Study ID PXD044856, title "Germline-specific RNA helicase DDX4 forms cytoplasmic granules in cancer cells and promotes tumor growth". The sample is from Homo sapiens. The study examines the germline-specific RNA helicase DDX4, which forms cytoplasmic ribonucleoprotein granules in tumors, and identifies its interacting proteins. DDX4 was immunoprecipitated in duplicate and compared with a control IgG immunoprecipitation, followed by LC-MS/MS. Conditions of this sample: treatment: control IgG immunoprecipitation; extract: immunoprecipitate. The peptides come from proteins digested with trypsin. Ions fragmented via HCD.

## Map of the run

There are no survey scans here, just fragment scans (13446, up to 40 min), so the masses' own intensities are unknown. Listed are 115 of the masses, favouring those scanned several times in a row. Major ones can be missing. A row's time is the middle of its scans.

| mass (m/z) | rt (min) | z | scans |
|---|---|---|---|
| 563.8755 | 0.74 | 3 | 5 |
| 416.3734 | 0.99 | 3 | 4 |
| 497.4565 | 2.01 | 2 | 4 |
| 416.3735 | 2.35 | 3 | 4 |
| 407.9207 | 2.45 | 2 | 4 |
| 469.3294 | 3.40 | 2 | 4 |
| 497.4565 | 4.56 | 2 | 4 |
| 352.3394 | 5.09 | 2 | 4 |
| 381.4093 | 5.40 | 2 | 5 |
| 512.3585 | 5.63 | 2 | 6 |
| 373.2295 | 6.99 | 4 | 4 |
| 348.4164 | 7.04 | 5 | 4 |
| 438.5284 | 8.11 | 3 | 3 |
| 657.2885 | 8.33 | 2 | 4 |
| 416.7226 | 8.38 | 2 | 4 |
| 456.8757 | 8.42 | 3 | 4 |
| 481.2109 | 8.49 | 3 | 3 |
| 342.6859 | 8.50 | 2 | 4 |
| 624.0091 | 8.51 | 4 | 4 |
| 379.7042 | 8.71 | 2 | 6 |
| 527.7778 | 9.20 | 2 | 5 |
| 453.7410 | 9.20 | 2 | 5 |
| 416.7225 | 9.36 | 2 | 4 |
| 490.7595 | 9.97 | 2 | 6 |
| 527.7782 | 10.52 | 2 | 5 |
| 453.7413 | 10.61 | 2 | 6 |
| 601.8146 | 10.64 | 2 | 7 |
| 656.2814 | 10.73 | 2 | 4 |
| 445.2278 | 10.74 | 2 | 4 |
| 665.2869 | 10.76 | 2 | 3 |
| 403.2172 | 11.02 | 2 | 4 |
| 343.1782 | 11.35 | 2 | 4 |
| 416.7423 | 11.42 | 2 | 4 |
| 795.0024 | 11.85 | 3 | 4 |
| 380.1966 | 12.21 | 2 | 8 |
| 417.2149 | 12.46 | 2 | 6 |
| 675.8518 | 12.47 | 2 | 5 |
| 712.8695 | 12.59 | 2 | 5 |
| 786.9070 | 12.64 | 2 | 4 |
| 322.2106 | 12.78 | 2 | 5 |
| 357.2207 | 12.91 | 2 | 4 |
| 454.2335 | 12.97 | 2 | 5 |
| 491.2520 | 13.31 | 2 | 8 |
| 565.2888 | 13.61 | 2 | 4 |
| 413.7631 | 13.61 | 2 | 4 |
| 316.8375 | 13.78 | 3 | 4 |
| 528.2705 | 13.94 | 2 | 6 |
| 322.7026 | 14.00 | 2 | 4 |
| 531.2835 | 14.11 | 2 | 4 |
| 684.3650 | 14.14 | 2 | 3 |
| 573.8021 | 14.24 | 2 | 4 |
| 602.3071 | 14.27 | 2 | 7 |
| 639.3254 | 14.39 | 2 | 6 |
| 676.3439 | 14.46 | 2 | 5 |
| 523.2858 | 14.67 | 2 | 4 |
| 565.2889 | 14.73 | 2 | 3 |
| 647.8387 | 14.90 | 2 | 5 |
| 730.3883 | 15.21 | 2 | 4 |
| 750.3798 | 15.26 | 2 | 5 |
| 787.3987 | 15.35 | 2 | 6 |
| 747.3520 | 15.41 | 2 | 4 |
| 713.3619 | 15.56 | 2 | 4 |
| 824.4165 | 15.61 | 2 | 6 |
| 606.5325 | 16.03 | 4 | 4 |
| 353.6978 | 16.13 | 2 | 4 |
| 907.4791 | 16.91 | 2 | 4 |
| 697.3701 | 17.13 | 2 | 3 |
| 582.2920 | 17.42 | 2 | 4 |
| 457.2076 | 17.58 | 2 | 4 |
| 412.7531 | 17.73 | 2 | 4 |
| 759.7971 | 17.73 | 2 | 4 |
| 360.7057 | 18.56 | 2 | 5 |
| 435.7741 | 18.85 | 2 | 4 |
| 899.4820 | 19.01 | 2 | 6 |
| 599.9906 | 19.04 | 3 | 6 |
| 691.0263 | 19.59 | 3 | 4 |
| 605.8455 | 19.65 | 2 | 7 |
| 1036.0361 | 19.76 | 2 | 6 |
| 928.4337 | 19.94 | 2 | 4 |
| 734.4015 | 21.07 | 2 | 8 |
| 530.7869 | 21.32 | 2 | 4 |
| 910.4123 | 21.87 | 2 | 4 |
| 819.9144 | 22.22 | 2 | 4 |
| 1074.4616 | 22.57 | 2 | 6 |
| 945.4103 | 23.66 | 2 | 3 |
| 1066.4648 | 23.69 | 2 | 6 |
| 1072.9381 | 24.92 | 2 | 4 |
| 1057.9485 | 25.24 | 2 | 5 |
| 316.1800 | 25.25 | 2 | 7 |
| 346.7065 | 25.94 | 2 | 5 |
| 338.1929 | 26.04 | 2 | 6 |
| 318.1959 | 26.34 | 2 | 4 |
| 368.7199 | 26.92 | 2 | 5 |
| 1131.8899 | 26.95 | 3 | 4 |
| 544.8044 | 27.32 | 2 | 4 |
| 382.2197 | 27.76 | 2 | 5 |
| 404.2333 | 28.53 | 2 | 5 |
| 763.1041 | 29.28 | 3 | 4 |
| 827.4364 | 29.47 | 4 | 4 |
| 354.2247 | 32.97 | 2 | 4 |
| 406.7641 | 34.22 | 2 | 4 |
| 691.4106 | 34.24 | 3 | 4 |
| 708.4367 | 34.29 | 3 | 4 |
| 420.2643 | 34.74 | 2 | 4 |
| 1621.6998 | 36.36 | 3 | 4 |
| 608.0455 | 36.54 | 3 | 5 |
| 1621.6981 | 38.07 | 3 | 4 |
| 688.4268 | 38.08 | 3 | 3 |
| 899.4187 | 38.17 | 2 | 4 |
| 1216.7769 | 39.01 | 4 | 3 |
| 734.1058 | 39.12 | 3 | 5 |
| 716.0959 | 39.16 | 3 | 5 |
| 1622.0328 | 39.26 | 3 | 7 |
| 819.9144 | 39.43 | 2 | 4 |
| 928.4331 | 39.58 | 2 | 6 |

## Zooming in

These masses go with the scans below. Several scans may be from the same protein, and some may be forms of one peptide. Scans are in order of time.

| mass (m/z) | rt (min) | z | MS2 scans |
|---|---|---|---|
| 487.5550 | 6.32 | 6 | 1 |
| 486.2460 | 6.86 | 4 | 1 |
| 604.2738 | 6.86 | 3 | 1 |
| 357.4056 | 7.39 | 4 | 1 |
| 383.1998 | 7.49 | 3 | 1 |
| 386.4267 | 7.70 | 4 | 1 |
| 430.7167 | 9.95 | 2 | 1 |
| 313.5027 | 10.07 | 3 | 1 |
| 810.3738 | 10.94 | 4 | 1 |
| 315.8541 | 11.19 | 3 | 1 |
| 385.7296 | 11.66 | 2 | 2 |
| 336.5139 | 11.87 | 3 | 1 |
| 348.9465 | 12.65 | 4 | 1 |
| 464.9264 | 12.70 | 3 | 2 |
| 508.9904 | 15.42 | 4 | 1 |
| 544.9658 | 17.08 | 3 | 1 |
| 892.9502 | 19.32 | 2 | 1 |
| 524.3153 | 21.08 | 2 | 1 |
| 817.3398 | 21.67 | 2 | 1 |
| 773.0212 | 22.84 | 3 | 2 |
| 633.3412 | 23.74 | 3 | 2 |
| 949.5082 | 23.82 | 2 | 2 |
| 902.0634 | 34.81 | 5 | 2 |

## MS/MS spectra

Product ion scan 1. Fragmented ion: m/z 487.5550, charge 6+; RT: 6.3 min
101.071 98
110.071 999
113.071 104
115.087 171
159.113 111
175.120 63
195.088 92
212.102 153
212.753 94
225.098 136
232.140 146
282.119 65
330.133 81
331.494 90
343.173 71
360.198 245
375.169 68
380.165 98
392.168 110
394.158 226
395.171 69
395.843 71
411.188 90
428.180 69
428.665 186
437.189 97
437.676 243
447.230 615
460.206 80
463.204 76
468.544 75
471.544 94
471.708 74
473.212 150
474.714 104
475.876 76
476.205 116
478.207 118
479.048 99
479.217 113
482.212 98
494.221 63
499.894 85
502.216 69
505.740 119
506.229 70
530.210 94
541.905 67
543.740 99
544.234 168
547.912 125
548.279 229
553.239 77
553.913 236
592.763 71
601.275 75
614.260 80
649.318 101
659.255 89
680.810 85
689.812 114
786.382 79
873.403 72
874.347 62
Proposed peptide: QGSHHEQSVDRSGHSGSHHSHTTSQGR
Confidence: 90%
Source protein: Filaggrin (FLG, P20930), a common contaminant
Ions assigned: a1 (101.07), immonium H (110.07), y1 (175.12), internal GH (195.09), internal SH (225.10), y2 (232.14), internal GSH (282.12), b6-NH3^2+ (330.13), y3-NH3 (343.17), y3 (360.20), b4-H2O (392.17), b7-NH3^2+ (394.16), b8-NH3^2+ (437.68), y4 (447.23), y13^3+ (460.21), internal HSHT (463.20), y9^2+ (505.74), b5-NH3 (530.21), b10-H2O^2+ (544.23), y5 (548.28), b10^2+ (553.24), y16^3+ (553.91), y6 (649.32), b6-NH3 (659.26), y13-H2O^2+ (680.81), y13^2+ (689.81), y7 (786.38), b8-NH3 (874.35)

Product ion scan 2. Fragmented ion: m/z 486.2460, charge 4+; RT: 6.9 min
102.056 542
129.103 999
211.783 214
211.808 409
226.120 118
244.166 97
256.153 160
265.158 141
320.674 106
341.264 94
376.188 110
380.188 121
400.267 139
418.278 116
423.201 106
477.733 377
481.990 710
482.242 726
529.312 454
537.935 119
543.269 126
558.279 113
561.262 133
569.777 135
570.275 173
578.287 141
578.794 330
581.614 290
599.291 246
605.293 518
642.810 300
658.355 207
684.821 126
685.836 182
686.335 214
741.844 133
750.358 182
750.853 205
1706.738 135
Proposed peptide: KADKESRPENEEERPK
Confidence: 99%
Source protein: Protein XRP2 (RP2, O75695)
Ions assigned: immonium E (102.06), y1-H2O (129.10), y2 (244.17), y4-H2O^2+ (256.15), y4^2+ (265.16), y5-H2O^2+ (320.67), y3 (400.27), precursor-NH3^4+ (481.99), precursor-NH3^4+ isotope (482.24), y4 (529.31), y13^3+ (543.27), b10-NH3^2+ (569.78), b10-NH3^2+ isotope (570.28), b10^2+ (578.29), y14^3+ (581.61), b15^3+ (599.29), y15^3+ (605.29), b11^2+ (642.81), y5 (658.36), y11^2+ (685.84), y11^2+ isotope (686.34), y12-NH3^2+ (741.84), y12^2+ (750.36), y12^2+ isotope (750.85)

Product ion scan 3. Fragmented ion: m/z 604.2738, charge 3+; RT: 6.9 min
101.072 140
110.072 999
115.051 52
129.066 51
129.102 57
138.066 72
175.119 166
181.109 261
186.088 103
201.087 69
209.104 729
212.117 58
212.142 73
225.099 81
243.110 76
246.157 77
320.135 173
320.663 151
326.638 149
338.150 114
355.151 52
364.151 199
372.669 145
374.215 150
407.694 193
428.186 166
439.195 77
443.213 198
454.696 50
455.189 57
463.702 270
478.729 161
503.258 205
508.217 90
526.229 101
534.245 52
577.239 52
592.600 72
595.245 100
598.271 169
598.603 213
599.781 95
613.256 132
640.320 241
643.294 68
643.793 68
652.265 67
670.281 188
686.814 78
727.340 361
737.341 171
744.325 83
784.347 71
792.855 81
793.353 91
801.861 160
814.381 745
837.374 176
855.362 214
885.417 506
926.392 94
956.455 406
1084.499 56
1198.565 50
Proposed peptide: HAETSSGGQAASSHEQAR
Confidence: 99%
Source protein: Filaggrin (FLG, P20930), a common contaminant
Ions assigned: immonium Q (101.07), immonium H (110.07), internal GG (115.05), y1 (175.12), a2 (181.11), internal GQ (186.09), internal AE (201.09), b2 (209.10), internal SH (225.10), internal GGQ (243.11), y2 (246.16), b3-H2O (320.14), y5^2+ (320.66), b7-H2O^2+ (326.64), b3 (338.15), b8-H2O^2+ (355.15), b8^2+ (364.15), y3 (374.22), y7^2+ (407.69), b9^2+ (428.19), b4 (439.20), y8^2+ (443.21), b10-H2O^2+ (454.70), b10-NH3^2+ (455.19), b10^2+ (463.70), y9^2+ (478.73), y4 (503.26), b5-H2O (508.22), b5 (526.23), y10-NH3^2+ (534.25), b13-H2O^2+ (577.24), b6-H2O (595.25), precursor-H2O^3+ (598.27), precursor-NH3^3+ (598.60), y12^2+ (599.78), b6 (613.26), y5 (640.32), y13^2+ (643.29), y13^2+ isotope (643.79), b7-H2O (652.27), b7 (670.28), y14^2+ (686.81), y6 (727.34), y15^2+ (737.34), y16-H2O^2+ (792.86), y16-NH3^2+ (793.35), y16^2+ (801.86), y7 (814.38), y17^2+ (837.37), b9 (855.36), y8 (885.42), b10 (926.39), y9 (956.46), y10 (1084.50), y12 (1198.57)

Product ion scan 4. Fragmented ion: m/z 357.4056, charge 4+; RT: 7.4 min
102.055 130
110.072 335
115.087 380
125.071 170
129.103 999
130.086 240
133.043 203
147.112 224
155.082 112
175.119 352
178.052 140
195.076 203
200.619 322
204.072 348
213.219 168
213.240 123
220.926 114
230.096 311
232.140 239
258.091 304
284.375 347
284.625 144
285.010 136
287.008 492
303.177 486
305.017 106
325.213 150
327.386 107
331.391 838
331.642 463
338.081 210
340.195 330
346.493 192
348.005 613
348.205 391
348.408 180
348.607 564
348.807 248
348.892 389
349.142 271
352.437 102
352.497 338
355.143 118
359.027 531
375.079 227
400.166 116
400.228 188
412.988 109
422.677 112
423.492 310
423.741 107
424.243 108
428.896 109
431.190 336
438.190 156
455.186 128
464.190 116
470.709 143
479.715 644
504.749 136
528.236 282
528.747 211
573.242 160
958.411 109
Proposed peptide: NPC(+57.02)PPC(+57.02)KEC(+57.02)HK
Confidence: 99%
Ions assigned: immonium E (102.06), immonium H (110.07), y1-H2O (129.10), y1-NH3 (130.09), immonium C(cam) (133.04), y1 (147.11), b2-NH3 (195.08), y8^3+ (352.50), y6-NH3^2+ (422.68), y6^2+ (431.19), y10^3+ (438.19), y7-H2O^2+ (470.71), y7^2+ (479.72), y8^2+ (528.24), y4 (573.24), y7 (958.41)

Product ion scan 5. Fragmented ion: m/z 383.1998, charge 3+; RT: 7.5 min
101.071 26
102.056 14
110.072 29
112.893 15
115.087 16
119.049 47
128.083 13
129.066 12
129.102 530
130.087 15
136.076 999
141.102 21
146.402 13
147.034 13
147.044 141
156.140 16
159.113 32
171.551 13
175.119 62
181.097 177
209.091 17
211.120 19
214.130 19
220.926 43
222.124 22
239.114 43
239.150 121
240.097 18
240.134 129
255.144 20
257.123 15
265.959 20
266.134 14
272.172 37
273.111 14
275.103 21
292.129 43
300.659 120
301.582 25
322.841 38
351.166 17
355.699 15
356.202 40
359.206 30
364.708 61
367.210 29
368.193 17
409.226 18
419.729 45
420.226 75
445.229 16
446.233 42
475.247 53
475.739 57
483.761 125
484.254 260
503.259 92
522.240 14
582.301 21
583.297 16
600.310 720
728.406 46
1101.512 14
Proposed peptide: YQQKPGSSPR
Confidence: 99%
Ions assigned: immonium Q (101.07), immonium Y (136.08), y1 (175.12), y2-NH3 (255.14), internal QQ (257.12), b4-NH3^2+ (266.13), y2 (272.17), b2-NH3 (275.10), b2 (292.13), y6^2+ (300.66), y7-H2O^2+ (355.70), y3 (359.21), y7^2+ (364.71), y8-H2O^2+ (419.73), y8-NH3^2+ (420.23), y4 (446.23), y9-H2O^2+ (483.76), y9-NH3^2+ (484.25), y5 (503.26), y6-H2O (582.30), y6 (600.31), y7 (728.41)

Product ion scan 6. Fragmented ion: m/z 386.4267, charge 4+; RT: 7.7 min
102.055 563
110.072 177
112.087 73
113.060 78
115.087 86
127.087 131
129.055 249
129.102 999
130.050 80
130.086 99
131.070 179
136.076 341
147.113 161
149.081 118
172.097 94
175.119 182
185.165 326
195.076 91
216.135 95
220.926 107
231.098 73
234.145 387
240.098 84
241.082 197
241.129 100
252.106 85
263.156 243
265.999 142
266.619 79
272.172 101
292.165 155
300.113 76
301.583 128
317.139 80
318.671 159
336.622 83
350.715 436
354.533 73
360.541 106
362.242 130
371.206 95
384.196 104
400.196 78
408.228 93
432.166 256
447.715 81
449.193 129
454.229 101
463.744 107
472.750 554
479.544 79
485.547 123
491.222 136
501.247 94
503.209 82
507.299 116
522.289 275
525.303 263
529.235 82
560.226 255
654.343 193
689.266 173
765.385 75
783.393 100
Proposed peptide: AC(+57.02)RDQEEEYKSK
Confidence: 99%
Source protein: Keratin, type II cytoskeletal 78 (KRT78, Q8N1N4) (or a close relative), a common contaminant
Ions assigned: immonium E (102.06), immonium R-NH3 (112.09), y1-H2O (129.10), y1-NH3 (130.09), immonium Y (136.08), y1 (147.11), y2-H2O (216.14), y2 (234.15), b4^2+ (252.11), y4^2+ (263.16), y5-H2O^2+ (318.67), y3 (362.24), internal RDQ (400.20), internal C(+57.02)RD (432.17), y7-H2O^2+ (447.72), y11^3+ (491.22), b4 (503.21), y4-H2O (507.30), y4 (525.30), internal RDQE (529.24), internal C(+57.02)RDQ (560.23), y5 (654.34), y6-H2O (765.39), y6 (783.39)

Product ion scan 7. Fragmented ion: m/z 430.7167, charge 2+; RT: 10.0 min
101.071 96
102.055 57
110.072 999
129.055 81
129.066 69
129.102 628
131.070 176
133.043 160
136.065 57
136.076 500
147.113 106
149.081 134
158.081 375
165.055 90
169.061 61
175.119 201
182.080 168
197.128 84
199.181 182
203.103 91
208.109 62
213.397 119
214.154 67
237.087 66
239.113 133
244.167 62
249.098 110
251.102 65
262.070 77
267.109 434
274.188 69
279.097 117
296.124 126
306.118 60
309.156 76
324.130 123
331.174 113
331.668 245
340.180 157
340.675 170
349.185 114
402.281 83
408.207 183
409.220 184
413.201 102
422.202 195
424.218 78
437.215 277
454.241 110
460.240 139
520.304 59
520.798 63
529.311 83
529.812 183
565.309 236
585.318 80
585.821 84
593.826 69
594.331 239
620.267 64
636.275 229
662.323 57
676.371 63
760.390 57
Proposed peptide: HEGLKNY
Confidence: 95%
Ions assigned: immonium E (102.06), immonium H (110.07), immonium Y (136.08), y1 (182.08), a2 (239.11), b2-H2O (249.10), b2 (267.11), y2-NH3 (279.10), y2 (296.12), b3-H2O (306.12), b3 (324.13), b6-H2O^2+ (331.17), b6-NH3^2+ (331.67), b6^2+ (340.18), a4 (409.22), precursor-NH3^2+ (422.20), y3 (424.22), b4 (437.22), b5 (565.31), b6-NH3 (662.32)

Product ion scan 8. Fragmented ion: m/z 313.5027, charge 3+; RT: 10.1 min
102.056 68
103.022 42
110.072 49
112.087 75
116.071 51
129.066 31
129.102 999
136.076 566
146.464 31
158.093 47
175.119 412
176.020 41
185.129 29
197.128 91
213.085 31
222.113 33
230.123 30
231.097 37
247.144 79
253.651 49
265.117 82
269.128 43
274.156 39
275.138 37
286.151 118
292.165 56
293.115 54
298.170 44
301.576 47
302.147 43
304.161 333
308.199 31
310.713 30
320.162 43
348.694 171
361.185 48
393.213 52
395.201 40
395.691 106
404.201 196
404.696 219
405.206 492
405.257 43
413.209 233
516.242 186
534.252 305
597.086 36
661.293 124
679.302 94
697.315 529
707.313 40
Proposed peptide: LKYETER
Confidence: 99%
Source protein: Keratin, type I cytoskeletal 20 (KRT20, P35900) (or a close relative)
Ions assigned: immonium E (102.06), immonium R-NH3 (112.09), immonium Y (136.08), y1-NH3 (158.09), y1 (175.12), internal ET-H2O (213.09), internal ET (231.10), internal YE-CO (265.12), y2-H2O (286.15), internal KY (292.17), internal YE (293.12), y2 (304.16), y6-H2O^2+ (404.20), y6-NH3^2+ (404.70), y3 (405.21), y6^2+ (413.21), y4-H2O (516.24), y4 (534.25), y5-H2O (679.30), y5 (697.32)

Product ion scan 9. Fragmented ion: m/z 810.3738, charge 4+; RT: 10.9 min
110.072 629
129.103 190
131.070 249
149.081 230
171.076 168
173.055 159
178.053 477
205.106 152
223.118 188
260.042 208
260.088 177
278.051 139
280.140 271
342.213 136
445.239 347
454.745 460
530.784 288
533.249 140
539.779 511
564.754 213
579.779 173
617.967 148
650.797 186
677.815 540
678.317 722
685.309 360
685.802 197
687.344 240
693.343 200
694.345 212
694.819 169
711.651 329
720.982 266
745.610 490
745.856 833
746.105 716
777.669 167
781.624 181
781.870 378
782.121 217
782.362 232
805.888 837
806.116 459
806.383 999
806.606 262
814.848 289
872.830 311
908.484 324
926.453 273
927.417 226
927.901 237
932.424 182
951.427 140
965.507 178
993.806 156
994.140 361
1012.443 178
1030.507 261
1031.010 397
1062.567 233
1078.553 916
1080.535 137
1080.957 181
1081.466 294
Proposed peptide: DGSP(+15.99)GGKGDRGENGSP(+15.99)GAPGAP(+15.99)GHP(+15.99)GPP(+15.99)GPVGP(+15.99)AGK
Confidence: 30%
Source protein: Collagen alpha-1(III) chain (COL3A1, P02461), if the peptide is right
Ions assigned: immonium H (110.07), y1-H2O (129.10), b2 (173.06), b3 (260.09), y5 (445.24), y10^2+ (454.75), internal PGAP(+15.99)GH (533.25), y12^2+ (539.78), y21^3+ (617.97), y15^2+ (693.34), b24^3+ (720.98), b26^3+ (777.67), precursor-NH3^4+ (806.12), b18^2+ (814.85), y10 (908.48), y21^2+ (926.45), b21^2+ (927.42), y11 (965.51), y33^3+ (993.81), y33^3+ isotope (994.14), b23^2+ (1012.44), y12 (1078.55), b24^2+ (1080.96), b24^2+ isotope (1081.47)

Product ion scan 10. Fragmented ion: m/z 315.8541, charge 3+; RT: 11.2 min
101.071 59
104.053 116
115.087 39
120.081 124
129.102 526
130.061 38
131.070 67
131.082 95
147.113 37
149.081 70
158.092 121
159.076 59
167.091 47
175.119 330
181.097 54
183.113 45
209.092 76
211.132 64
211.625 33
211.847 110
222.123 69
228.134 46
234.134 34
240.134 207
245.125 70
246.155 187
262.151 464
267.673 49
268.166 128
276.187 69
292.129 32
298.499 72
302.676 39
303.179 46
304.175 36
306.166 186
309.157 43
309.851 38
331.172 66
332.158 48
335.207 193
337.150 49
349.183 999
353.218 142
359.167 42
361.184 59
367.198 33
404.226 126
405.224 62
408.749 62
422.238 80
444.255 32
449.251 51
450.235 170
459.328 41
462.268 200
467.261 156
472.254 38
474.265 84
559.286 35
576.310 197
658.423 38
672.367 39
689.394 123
Proposed peptide: QKLNLSSR
Confidence: 99%
Source protein: Myosin-10 (MYH10, P35580)
Ions assigned: a1 (101.07), b2-H2O^2+ (120.08), y1-NH3 (158.09), y1 (175.12), internal LN (228.13), b4-NH3^2+ (234.13), b2-NH3 (240.13), y2-NH3 (245.13), y2 (262.15), precursor-H2O^3+ (309.85), y3-H2O (331.17), y3-NH3 (332.16), y3 (349.18), b3-NH3 (353.22), y4-H2O (444.26), y4 (462.27), b4-NH3 (467.26), y5-NH3 (559.29), y5 (576.31), y6-NH3 (672.37), y6 (689.39)

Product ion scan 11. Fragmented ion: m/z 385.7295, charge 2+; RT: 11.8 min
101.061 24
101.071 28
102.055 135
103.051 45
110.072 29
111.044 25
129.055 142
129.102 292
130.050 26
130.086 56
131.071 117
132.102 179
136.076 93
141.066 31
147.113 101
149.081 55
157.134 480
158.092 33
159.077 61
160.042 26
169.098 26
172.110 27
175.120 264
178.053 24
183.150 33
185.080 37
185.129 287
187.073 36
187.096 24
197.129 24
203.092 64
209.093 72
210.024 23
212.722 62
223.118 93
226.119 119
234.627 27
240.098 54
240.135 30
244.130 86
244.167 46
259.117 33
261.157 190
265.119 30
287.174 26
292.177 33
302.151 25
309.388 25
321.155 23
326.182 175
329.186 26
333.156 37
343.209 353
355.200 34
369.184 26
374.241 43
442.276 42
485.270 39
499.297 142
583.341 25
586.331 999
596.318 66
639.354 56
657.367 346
Proposed peptide: LASGVPAR
Confidence: 99%
Ions assigned: internal AS-H2O (141.07), a2 (157.13), y1-NH3 (158.09), internal AS (159.08), internal PA (169.10), y1 (175.12), b2 (185.13), internal VP (197.13), internal SGV-H2O (226.12), internal SGV (244.13), a3 (244.17), y3-NH3 (326.18), b4 (329.19), y3 (343.21), y4 (442.28), y5 (499.30), y6 (586.33), y7-H2O (639.35), y7 (657.37)

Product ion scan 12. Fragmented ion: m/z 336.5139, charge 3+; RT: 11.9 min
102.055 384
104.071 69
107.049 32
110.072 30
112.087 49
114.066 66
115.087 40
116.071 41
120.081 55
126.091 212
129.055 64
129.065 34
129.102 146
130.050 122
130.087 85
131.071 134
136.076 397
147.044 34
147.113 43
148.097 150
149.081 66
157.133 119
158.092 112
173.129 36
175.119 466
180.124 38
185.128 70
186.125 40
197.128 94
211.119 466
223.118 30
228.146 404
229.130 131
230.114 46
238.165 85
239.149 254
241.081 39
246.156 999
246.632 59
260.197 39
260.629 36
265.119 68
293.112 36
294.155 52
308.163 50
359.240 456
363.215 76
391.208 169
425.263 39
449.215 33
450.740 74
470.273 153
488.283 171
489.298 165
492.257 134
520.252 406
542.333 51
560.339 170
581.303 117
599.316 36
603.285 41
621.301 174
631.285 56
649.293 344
Proposed peptide: ARYEEIAR
Confidence: 99%
Source protein: Keratin, type II cytoskeletal 78 (KRT78, Q8N1N4) (or a close relative), a common contaminant
Ions assigned: immonium E (102.06), immonium R-NH3 (112.09), immonium Y (136.08), internal IA-CO (157.13), y1-NH3 (158.09), y1 (175.12), y3^2+ (180.12), internal IA (185.13), b2-NH3 (211.12), b2 (228.15), y2-NH3 (229.13), y2 (246.16), b4^2+ (260.63), internal YE-CO (265.12), internal YE (293.11), y3 (359.24), a3 (363.22), b3 (391.21), internal RYE (449.22), y4-H2O (470.27), y4 (488.28), a4 (492.26), b4 (520.25), y5-H2O (599.32), a5 (621.30), b5-H2O (631.29), b5 (649.29)

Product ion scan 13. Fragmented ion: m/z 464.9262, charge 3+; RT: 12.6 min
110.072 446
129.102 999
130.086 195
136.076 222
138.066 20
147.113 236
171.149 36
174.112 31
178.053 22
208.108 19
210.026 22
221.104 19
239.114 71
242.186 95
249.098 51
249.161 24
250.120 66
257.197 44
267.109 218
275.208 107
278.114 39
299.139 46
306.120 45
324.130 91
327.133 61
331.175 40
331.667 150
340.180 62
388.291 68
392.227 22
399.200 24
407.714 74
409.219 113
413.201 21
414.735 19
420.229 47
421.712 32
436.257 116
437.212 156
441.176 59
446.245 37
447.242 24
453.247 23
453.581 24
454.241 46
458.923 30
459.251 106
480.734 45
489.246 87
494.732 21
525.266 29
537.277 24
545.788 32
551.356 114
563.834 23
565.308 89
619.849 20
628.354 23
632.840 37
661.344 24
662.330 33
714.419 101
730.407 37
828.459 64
Relative to scan 7, the neutral mass is about 532.34 Da heavier. The peaks in common include scan 7's b2, b3, b4, b5 and b6^2+. Moved by the same mass: scan 7's y1 to 714.42 (y5 here), y2 to 828.46 (y6 here).
Proposed peptide: HEGLKNYYLKK
Confidence: 99%
Ions assigned: immonium H (110.07), y1-H2O (129.10), y1-NH3 (130.09), immonium Y (136.08), y1 (147.11), a2 (239.11), internal LK (242.19), b2-H2O (249.10), internal NY-CO (250.12), y2-H2O (257.20), b2 (267.11), y2 (275.21), internal NY (278.11), internal YY-CO (299.14), b3-H2O (306.12), b3 (324.13), internal YY (327.13), b6-H2O^2+ (331.18), b6-NH3^2+ (331.67), b6^2+ (340.18), y3 (388.29), a4 (409.22), b7-NH3^2+ (413.20), y6^2+ (414.74), b7^2+ (421.71), b4 (437.21), internal NYY (441.18), precursor-H2O^3+ (458.92), precursor-NH3^3+ (459.25), b8-NH3^2+ (494.73), y4 (551.36), y9^2+ (563.83), b5 (565.31), y10^2+ (628.35), b6-H2O (661.34), b6-NH3 (662.33), y5 (714.42), y6 (828.46)

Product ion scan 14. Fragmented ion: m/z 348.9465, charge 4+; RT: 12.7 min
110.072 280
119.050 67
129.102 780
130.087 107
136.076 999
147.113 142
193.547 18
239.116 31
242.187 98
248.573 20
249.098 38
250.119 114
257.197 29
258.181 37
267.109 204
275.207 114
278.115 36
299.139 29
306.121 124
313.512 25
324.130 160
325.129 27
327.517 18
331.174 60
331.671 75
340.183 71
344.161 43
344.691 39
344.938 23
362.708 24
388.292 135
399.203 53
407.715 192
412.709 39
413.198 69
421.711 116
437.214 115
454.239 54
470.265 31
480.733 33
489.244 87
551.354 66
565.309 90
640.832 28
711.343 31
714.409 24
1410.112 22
Same neutral mass as scan 13, at another charge and at about the same time. The peaks in common include scan 13's b4, b5, b6^2+, b7^2+, y1, y2, y3 and y4.
Proposed peptide: HEGLKNYYLKK
Confidence: 99%
Ions assigned: immonium H (110.07), y1-H2O (129.10), y1-NH3 (130.09), immonium Y (136.08), y1 (147.11), a2 (239.12), internal LK (242.19), b2-H2O (249.10), internal NY-CO (250.12), y2-H2O (257.20), y2-NH3 (258.18), b2 (267.11), y2 (275.21), internal NY (278.12), b3-H2O (306.12), b3 (324.13), b6-H2O^2+ (331.17), b6^2+ (340.18), precursor-NH3^4+ (344.69), precursor-NH3^4+ isotope (344.94), y3 (388.29), b7-H2O^2+ (412.71), b7-NH3^2+ (413.20), b7^2+ (421.71), b4 (437.21), y7-NH3^2+ (470.27), y4 (551.35), b5 (565.31)

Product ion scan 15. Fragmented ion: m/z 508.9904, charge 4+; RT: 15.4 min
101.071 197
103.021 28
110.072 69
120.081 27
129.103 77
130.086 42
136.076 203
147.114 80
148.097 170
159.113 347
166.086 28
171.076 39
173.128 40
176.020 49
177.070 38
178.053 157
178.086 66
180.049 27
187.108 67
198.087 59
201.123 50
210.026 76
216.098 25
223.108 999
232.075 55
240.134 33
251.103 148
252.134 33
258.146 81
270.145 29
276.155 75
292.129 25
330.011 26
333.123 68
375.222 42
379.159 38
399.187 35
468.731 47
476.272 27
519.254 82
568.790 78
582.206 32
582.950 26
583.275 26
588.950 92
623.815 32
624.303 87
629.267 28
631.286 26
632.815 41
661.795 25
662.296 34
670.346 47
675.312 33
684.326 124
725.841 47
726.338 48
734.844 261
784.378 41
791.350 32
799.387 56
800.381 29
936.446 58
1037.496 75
Proposed peptide: SYQSVTCQVTHEGHTVEK
Confidence: 99%
Ions assigned: immonium Q (101.07), immonium H (110.07), y1-H2O (129.10), y1-NH3 (130.09), immonium Y (136.08), y1 (147.11), internal SV-CO (159.11), internal VT-CO (173.13), internal SV (187.11), internal QS-H2O (198.09), internal VT (201.12), internal QS (216.10), a2 (223.11), internal CQ (232.08), b2 (251.10), y2-H2O (258.15), y2 (276.16), internal YQ (292.13), internal TCQ (333.12), y3 (375.22), b3 (379.16), y8^2+ (468.73), y4 (476.27), y9^2+ (519.25), y10^2+ (568.79), y11-H2O^2+ (623.82), y11-NH3^2+ (624.30), y11^2+ (632.82), y6 (670.35), y12-H2O^2+ (675.31), y12^2+ (684.33), y13-H2O^2+ (725.84), y13-NH3^2+ (726.34), y13^2+ (734.84), y14^2+ (784.38), y7 (799.39), y8 (936.45), y9 (1037.50)

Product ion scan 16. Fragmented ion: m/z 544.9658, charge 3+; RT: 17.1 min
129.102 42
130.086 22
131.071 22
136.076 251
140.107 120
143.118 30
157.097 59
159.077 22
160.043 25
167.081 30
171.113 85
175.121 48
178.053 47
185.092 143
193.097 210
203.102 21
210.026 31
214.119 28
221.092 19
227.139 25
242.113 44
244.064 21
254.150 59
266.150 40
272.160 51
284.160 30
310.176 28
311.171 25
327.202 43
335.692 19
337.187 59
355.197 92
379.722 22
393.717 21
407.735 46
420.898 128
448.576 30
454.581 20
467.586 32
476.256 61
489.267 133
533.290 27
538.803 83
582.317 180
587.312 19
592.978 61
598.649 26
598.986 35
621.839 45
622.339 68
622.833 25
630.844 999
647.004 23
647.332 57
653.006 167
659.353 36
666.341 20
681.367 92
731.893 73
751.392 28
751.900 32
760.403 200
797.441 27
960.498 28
Proposed peptide: LGTTPSVYGGAGGR(+14.02)GIR
Confidence: 75%
Source protein: Keratin, type I cytoskeletal 20 (KRT20, P35900) (or a close relative), if the peptide is right
Ions assigned: immonium Y (136.08), a2 (143.12), internal PS-CO (157.10), internal GT (159.08), internal PS-H2O (167.08), b2 (171.11), y1 (175.12), internal PS (185.09), internal YG-CO (193.10), internal TT (203.10), internal YG (221.09), b3-H2O (254.15), internal PSV-H2O (266.15), b3 (272.16), internal PSV (284.16), b4-H2O (355.20), y9^2+ (407.74), y14^3+ (454.58), y10^2+ (489.27), y11^2+ (538.80), y12^2+ (582.32), y13-H2O^2+ (621.84), y13-H2O^2+ isotope (622.34), y13^2+ (630.84), y14^2+ (681.37), y15^2+ (731.89), y16-H2O^2+ (751.39), y16-H2O^2+ isotope (751.90), y16^2+ (760.40), y9-NH3 (797.44), y10-NH3 (960.50)

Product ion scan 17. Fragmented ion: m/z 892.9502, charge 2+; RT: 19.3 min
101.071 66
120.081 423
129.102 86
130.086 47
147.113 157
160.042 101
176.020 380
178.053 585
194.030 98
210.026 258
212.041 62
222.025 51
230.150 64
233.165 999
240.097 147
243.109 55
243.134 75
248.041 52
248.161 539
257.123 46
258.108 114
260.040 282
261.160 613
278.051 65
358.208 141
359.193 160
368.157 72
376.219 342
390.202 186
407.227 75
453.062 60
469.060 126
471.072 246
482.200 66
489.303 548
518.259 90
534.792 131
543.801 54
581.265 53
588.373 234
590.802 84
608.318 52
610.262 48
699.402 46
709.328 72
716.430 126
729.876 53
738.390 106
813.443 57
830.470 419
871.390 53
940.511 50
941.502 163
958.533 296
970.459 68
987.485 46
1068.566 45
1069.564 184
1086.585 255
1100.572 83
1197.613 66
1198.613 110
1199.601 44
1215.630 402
Proposed peptide: no reliable match

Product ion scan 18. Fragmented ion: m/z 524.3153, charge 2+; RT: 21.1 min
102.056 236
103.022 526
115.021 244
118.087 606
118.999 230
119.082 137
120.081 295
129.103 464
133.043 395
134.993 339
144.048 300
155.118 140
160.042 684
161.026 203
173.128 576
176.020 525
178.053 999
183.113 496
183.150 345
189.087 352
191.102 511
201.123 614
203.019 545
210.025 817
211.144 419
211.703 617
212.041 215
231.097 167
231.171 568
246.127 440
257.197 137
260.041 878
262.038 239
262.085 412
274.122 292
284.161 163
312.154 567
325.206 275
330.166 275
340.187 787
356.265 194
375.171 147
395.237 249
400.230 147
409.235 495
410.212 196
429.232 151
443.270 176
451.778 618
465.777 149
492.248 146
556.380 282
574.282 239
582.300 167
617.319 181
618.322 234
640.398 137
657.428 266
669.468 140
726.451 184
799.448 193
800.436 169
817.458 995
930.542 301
Proposed peptide: no peptide assigned

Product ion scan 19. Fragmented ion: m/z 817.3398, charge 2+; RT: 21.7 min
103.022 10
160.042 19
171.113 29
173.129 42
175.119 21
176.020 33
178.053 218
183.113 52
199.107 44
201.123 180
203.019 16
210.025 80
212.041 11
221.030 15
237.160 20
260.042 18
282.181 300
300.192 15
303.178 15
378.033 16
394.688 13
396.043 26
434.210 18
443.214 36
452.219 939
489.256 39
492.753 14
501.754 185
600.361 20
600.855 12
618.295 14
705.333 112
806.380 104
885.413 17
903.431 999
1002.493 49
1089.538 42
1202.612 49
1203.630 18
Proposed peptide: no reliable match

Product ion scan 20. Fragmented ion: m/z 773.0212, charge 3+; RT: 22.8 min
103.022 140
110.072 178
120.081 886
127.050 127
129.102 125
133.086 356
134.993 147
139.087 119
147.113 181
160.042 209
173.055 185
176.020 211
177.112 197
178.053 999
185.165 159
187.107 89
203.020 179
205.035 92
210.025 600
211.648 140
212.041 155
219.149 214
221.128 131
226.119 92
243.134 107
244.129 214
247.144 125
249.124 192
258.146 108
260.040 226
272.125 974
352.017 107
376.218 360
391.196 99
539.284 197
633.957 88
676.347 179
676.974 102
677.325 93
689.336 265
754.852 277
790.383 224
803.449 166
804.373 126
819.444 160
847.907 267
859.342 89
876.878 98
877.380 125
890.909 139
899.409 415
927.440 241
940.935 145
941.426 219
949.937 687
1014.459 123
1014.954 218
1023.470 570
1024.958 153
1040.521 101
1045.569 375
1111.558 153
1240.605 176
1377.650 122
Proposed peptide: GDVFTCSVMHEALHNHYTQK
Confidence: 99%
Ions assigned: immonium H (110.07), immonium F (120.08), y1-H2O (129.10), y1 (147.11), b2 (173.06), internal SV (187.11), internal VF-CO (219.15), internal FT-CO (221.13), a3 (244.13), internal VF (247.14), internal FT (249.12), y2-NH3 (258.15), b3 (272.13), y3 (376.22), y4 (539.28), y5 (676.35), y11^2+ (689.34), y12^2+ (754.85), y6 (790.38), y14^2+ (847.91), y15^2+ (899.41), y7 (927.44), y16-H2O^2+ (940.94), y16-NH3^2+ (941.43), y16^2+ (949.94), y17-H2O^2+ (1014.46), y17-NH3^2+ (1014.95), y17^2+ (1023.47), y8 (1040.52), y9 (1111.56), y10 (1240.61), y11 (1377.65)

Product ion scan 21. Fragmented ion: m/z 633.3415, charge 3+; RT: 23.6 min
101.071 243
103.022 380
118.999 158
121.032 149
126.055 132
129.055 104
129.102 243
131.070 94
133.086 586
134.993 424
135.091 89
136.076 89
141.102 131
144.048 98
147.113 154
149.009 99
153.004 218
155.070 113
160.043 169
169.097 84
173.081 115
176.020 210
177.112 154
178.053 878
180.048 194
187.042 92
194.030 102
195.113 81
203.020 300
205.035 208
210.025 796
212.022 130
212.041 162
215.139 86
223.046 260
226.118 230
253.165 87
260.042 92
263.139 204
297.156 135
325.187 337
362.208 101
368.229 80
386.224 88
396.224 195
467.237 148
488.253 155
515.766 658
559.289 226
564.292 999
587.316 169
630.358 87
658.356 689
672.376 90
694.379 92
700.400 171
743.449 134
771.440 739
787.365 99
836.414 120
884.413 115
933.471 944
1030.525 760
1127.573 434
Proposed peptide: APQVYVLPPPAEEMTKK
Confidence: 99%
Ions assigned: immonium Q (101.07), y1-H2O (129.10), immonium Y (136.08), a2 (141.10), y1 (147.11), b2 (169.10), internal PP (195.11), internal PQ (226.12), internal VY (263.14), b3 (297.16), internal PQV (325.19), internal VYV (362.21), a4 (368.23), b4 (396.22), y8^2+ (467.24), internal PQVY (488.25), y9^2+ (515.77), b5 (559.29), y10^2+ (564.29), internal PQVYV (587.32), a6 (630.36), b6 (658.36), internal PQVYVL (700.40), a7 (743.45), b7 (771.44), y7 (836.41), y8 (933.47), y9 (1030.53), y10 (1127.57)

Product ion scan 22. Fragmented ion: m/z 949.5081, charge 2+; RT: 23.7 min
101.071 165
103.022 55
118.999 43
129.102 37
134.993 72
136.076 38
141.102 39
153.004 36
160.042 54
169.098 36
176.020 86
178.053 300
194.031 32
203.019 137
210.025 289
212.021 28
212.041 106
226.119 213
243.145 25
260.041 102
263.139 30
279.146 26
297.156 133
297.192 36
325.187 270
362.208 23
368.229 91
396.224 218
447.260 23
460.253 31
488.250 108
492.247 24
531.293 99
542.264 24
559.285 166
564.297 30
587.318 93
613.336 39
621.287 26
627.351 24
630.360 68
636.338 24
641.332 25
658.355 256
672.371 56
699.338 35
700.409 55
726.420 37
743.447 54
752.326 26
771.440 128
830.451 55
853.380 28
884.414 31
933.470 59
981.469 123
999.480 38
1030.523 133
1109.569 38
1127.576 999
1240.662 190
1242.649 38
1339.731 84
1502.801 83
The same neutral mass as scan 21, at another charge and at about the same time. Shared peaks include that scan's b4, b5, b6, b7, y8, y9, y10 and y10^2+.
Proposed peptide: APQVYVLPPPAEEMTKK
Confidence: 99%
Ions assigned: immonium Q (101.07), y1-H2O (129.10), immonium Y (136.08), a2 (141.10), b2 (169.10), internal PQ (226.12), internal VY (263.14), b3-H2O (279.15), b3 (297.16), internal PQV (325.19), internal VYV (362.21), a4 (368.23), b4 (396.22), internal PQVY (488.25), internal PPPAE (492.25), a5 (531.29), b5-NH3 (542.26), b5 (559.29), y10^2+ (564.30), internal PQVYV (587.32), internal PPPAEE (621.29), a6 (630.36), y5 (636.34), b6-NH3 (641.33), b6 (658.36), a7 (743.45), b7 (771.44), y8 (933.47), y9 (1030.52), y10-H2O (1109.57), y10 (1127.58), y11 (1240.66), y12 (1339.73), y13 (1502.80)

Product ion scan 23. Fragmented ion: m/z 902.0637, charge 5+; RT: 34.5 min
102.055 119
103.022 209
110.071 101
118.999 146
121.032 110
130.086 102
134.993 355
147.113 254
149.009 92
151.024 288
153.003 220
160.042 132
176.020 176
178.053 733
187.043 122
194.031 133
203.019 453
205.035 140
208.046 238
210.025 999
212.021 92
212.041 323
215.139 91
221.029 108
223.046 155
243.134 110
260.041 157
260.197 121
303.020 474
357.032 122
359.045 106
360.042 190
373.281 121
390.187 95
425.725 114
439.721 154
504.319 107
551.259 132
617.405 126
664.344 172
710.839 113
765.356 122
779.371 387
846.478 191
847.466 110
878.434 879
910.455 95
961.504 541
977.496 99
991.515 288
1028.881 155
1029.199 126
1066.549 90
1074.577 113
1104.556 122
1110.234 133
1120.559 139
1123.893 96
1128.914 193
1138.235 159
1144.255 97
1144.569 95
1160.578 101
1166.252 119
Proposed peptide: no peptide assigned

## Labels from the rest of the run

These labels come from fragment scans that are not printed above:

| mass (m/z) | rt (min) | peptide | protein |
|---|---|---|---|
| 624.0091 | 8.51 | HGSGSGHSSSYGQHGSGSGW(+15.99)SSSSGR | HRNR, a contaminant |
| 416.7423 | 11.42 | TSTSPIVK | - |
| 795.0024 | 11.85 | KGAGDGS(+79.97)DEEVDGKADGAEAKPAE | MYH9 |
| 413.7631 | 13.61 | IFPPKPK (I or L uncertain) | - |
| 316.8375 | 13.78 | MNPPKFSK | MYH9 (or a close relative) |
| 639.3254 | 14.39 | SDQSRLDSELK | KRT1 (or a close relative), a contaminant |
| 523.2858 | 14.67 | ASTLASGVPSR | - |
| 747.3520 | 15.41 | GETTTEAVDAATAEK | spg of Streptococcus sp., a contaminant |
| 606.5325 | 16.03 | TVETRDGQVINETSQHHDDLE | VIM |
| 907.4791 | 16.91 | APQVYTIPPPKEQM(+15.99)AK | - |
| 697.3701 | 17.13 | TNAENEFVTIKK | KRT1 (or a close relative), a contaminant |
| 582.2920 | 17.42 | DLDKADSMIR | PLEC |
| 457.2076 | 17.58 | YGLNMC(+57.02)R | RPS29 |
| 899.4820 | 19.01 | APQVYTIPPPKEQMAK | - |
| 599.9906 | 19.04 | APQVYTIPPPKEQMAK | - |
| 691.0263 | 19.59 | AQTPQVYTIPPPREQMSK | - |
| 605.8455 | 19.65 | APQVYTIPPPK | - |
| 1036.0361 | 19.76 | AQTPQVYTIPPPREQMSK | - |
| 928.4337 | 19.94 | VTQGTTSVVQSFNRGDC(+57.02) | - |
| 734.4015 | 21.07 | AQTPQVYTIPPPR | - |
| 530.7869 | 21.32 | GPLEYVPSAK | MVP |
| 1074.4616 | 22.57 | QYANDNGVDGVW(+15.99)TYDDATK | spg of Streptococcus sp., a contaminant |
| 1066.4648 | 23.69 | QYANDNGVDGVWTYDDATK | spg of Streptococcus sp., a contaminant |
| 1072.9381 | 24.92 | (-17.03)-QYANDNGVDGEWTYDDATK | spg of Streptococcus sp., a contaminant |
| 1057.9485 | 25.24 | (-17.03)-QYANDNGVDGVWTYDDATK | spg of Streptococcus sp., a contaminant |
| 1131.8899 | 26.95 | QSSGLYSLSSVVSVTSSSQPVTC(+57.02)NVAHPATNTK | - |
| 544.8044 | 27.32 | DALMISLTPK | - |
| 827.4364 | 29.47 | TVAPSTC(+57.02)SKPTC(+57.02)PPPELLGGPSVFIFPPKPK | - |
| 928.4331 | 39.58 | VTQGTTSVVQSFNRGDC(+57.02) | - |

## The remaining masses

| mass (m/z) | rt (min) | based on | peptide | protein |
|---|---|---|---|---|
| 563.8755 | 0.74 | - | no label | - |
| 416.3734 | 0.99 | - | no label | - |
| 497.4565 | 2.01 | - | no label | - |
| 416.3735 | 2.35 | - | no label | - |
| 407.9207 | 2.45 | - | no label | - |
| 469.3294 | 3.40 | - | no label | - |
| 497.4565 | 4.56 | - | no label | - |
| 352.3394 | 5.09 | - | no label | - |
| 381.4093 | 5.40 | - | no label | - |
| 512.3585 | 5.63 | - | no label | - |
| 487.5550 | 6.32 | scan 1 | QGSHHEQSVDRSGHSGSHHSHTTSQGR | FLG, a contaminant |
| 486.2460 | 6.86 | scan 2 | KADKESRPENEEERPK | RP2 |
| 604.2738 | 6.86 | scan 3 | HAETSSGGQAASSHEQAR | FLG, a contaminant |
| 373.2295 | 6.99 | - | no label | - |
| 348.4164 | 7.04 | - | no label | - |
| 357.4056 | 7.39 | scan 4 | NPC(+57.02)PPC(+57.02)KEC(+57.02)HK | - |
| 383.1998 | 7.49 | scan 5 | YQQKPGSSPR | - |
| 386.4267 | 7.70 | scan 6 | AC(+57.02)RDQEEEYKSK | KRT78 (or a close relative), a contaminant |
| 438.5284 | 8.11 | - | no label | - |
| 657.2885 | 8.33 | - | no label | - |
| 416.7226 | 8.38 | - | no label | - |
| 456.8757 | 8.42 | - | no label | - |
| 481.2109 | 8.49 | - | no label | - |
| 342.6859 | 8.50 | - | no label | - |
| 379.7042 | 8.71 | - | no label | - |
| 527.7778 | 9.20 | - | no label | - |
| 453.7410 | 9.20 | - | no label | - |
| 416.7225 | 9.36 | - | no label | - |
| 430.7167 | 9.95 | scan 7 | HEGLKNY | - |
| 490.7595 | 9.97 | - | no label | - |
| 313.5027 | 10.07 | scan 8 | LKYETER | KRT20 (or a close relative) |
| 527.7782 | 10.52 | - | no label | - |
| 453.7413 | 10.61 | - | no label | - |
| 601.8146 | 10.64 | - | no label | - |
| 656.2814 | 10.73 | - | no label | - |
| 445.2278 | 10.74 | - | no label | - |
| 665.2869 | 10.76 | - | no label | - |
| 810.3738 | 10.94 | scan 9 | DGSP(+15.99)GGKGDRGENGSP(+15.99)GAPGAP(+15.99)GHP(+15.99)GPP(+15.99)GPVGP(+15.99)AGK (only a guess) | COL3A1, if the peptide is right |
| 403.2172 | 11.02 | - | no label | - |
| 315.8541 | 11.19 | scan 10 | QKLNLSSR | MYH10 |
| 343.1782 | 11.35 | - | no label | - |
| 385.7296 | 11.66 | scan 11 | LASGVPAR | - |
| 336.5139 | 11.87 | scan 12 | ARYEEIAR | KRT78 (or a close relative), a contaminant |
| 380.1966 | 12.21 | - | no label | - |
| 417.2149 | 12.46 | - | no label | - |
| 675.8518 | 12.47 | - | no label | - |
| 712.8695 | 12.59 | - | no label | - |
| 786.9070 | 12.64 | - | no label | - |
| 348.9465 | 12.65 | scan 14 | HEGLKNYYLKK | - |
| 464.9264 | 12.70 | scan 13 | HEGLKNYYLKK | - |
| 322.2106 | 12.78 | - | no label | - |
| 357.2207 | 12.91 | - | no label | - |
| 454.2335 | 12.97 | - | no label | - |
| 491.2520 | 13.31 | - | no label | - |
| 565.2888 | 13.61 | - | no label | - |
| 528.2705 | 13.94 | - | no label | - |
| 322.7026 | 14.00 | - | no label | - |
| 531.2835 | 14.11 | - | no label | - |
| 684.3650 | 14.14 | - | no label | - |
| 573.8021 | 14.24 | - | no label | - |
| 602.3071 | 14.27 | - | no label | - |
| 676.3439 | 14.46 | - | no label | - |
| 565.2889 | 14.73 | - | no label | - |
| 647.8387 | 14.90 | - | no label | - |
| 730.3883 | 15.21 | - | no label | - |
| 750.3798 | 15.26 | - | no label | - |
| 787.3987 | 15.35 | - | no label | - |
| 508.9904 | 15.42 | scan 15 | SYQSVTCQVTHEGHTVEK | - |
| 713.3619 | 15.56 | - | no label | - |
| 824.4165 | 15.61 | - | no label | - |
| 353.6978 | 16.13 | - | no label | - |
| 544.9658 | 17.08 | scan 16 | LGTTPSVYGGAGGR(+14.02)GIR (uncertain) | KRT20 (or a close relative), if the peptide is right |
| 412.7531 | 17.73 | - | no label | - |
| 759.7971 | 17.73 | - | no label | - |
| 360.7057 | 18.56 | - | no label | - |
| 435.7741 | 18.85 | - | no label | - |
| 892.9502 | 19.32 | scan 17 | no label | - |
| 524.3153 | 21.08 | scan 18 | no label | - |
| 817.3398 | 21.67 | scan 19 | no label | - |
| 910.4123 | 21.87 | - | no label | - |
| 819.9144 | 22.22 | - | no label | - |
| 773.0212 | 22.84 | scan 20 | GDVFTCSVMHEALHNHYTQK | - |
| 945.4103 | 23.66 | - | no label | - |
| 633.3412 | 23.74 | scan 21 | APQVYVLPPPAEEMTKK | - |
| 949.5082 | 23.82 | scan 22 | APQVYVLPPPAEEMTKK | - |
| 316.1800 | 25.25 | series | probably an ethoxylated polymer, one of a series 44.026 Da apart in neutral mass | - |
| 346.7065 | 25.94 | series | probably an ethoxylated polymer, one of a series 44.026 Da apart in neutral mass | - |
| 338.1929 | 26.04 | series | probably an ethoxylated polymer, one of a series 44.026 Da apart in neutral mass | - |
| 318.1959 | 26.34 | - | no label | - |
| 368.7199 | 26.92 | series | probably an ethoxylated polymer, one of a series 44.026 Da apart in neutral mass | - |
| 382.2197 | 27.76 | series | probably an ethoxylated polymer, one of a series 44.026 Da apart in neutral mass | - |
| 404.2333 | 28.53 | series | probably an ethoxylated polymer, one of a series 44.026 Da apart in neutral mass | - |
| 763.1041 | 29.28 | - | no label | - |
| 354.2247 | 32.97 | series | probably an ethoxylated polymer, one of a series 44.026 Da apart in neutral mass | - |
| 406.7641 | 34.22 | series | probably an ethoxylated polymer, one of a series 44.026 Da apart in neutral mass | - |
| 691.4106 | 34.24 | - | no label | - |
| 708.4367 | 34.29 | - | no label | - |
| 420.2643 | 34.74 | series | probably an ethoxylated polymer, one of a series 44.026 Da apart in neutral mass | - |
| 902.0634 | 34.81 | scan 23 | no label | - |
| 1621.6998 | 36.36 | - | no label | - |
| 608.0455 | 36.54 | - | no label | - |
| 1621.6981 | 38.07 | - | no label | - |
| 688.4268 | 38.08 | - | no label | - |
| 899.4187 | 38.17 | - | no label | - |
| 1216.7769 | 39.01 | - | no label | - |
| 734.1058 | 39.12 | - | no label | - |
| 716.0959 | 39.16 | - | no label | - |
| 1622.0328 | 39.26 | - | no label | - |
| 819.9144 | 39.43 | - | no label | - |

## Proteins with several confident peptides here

- Scans 1 and 3: 2 peptides of Filaggrin (FLG, P20930), a common contaminant. These scans cover residues 853-879 and 1009-1026 of its 4061 residues.
- Scans 6 and 12: 2 peptides of Keratin, type II cytoskeletal 78 (KRT78, Q8N1N4), a common contaminant. These scans cover residues 189-200 and 287-294 of its 520 residues.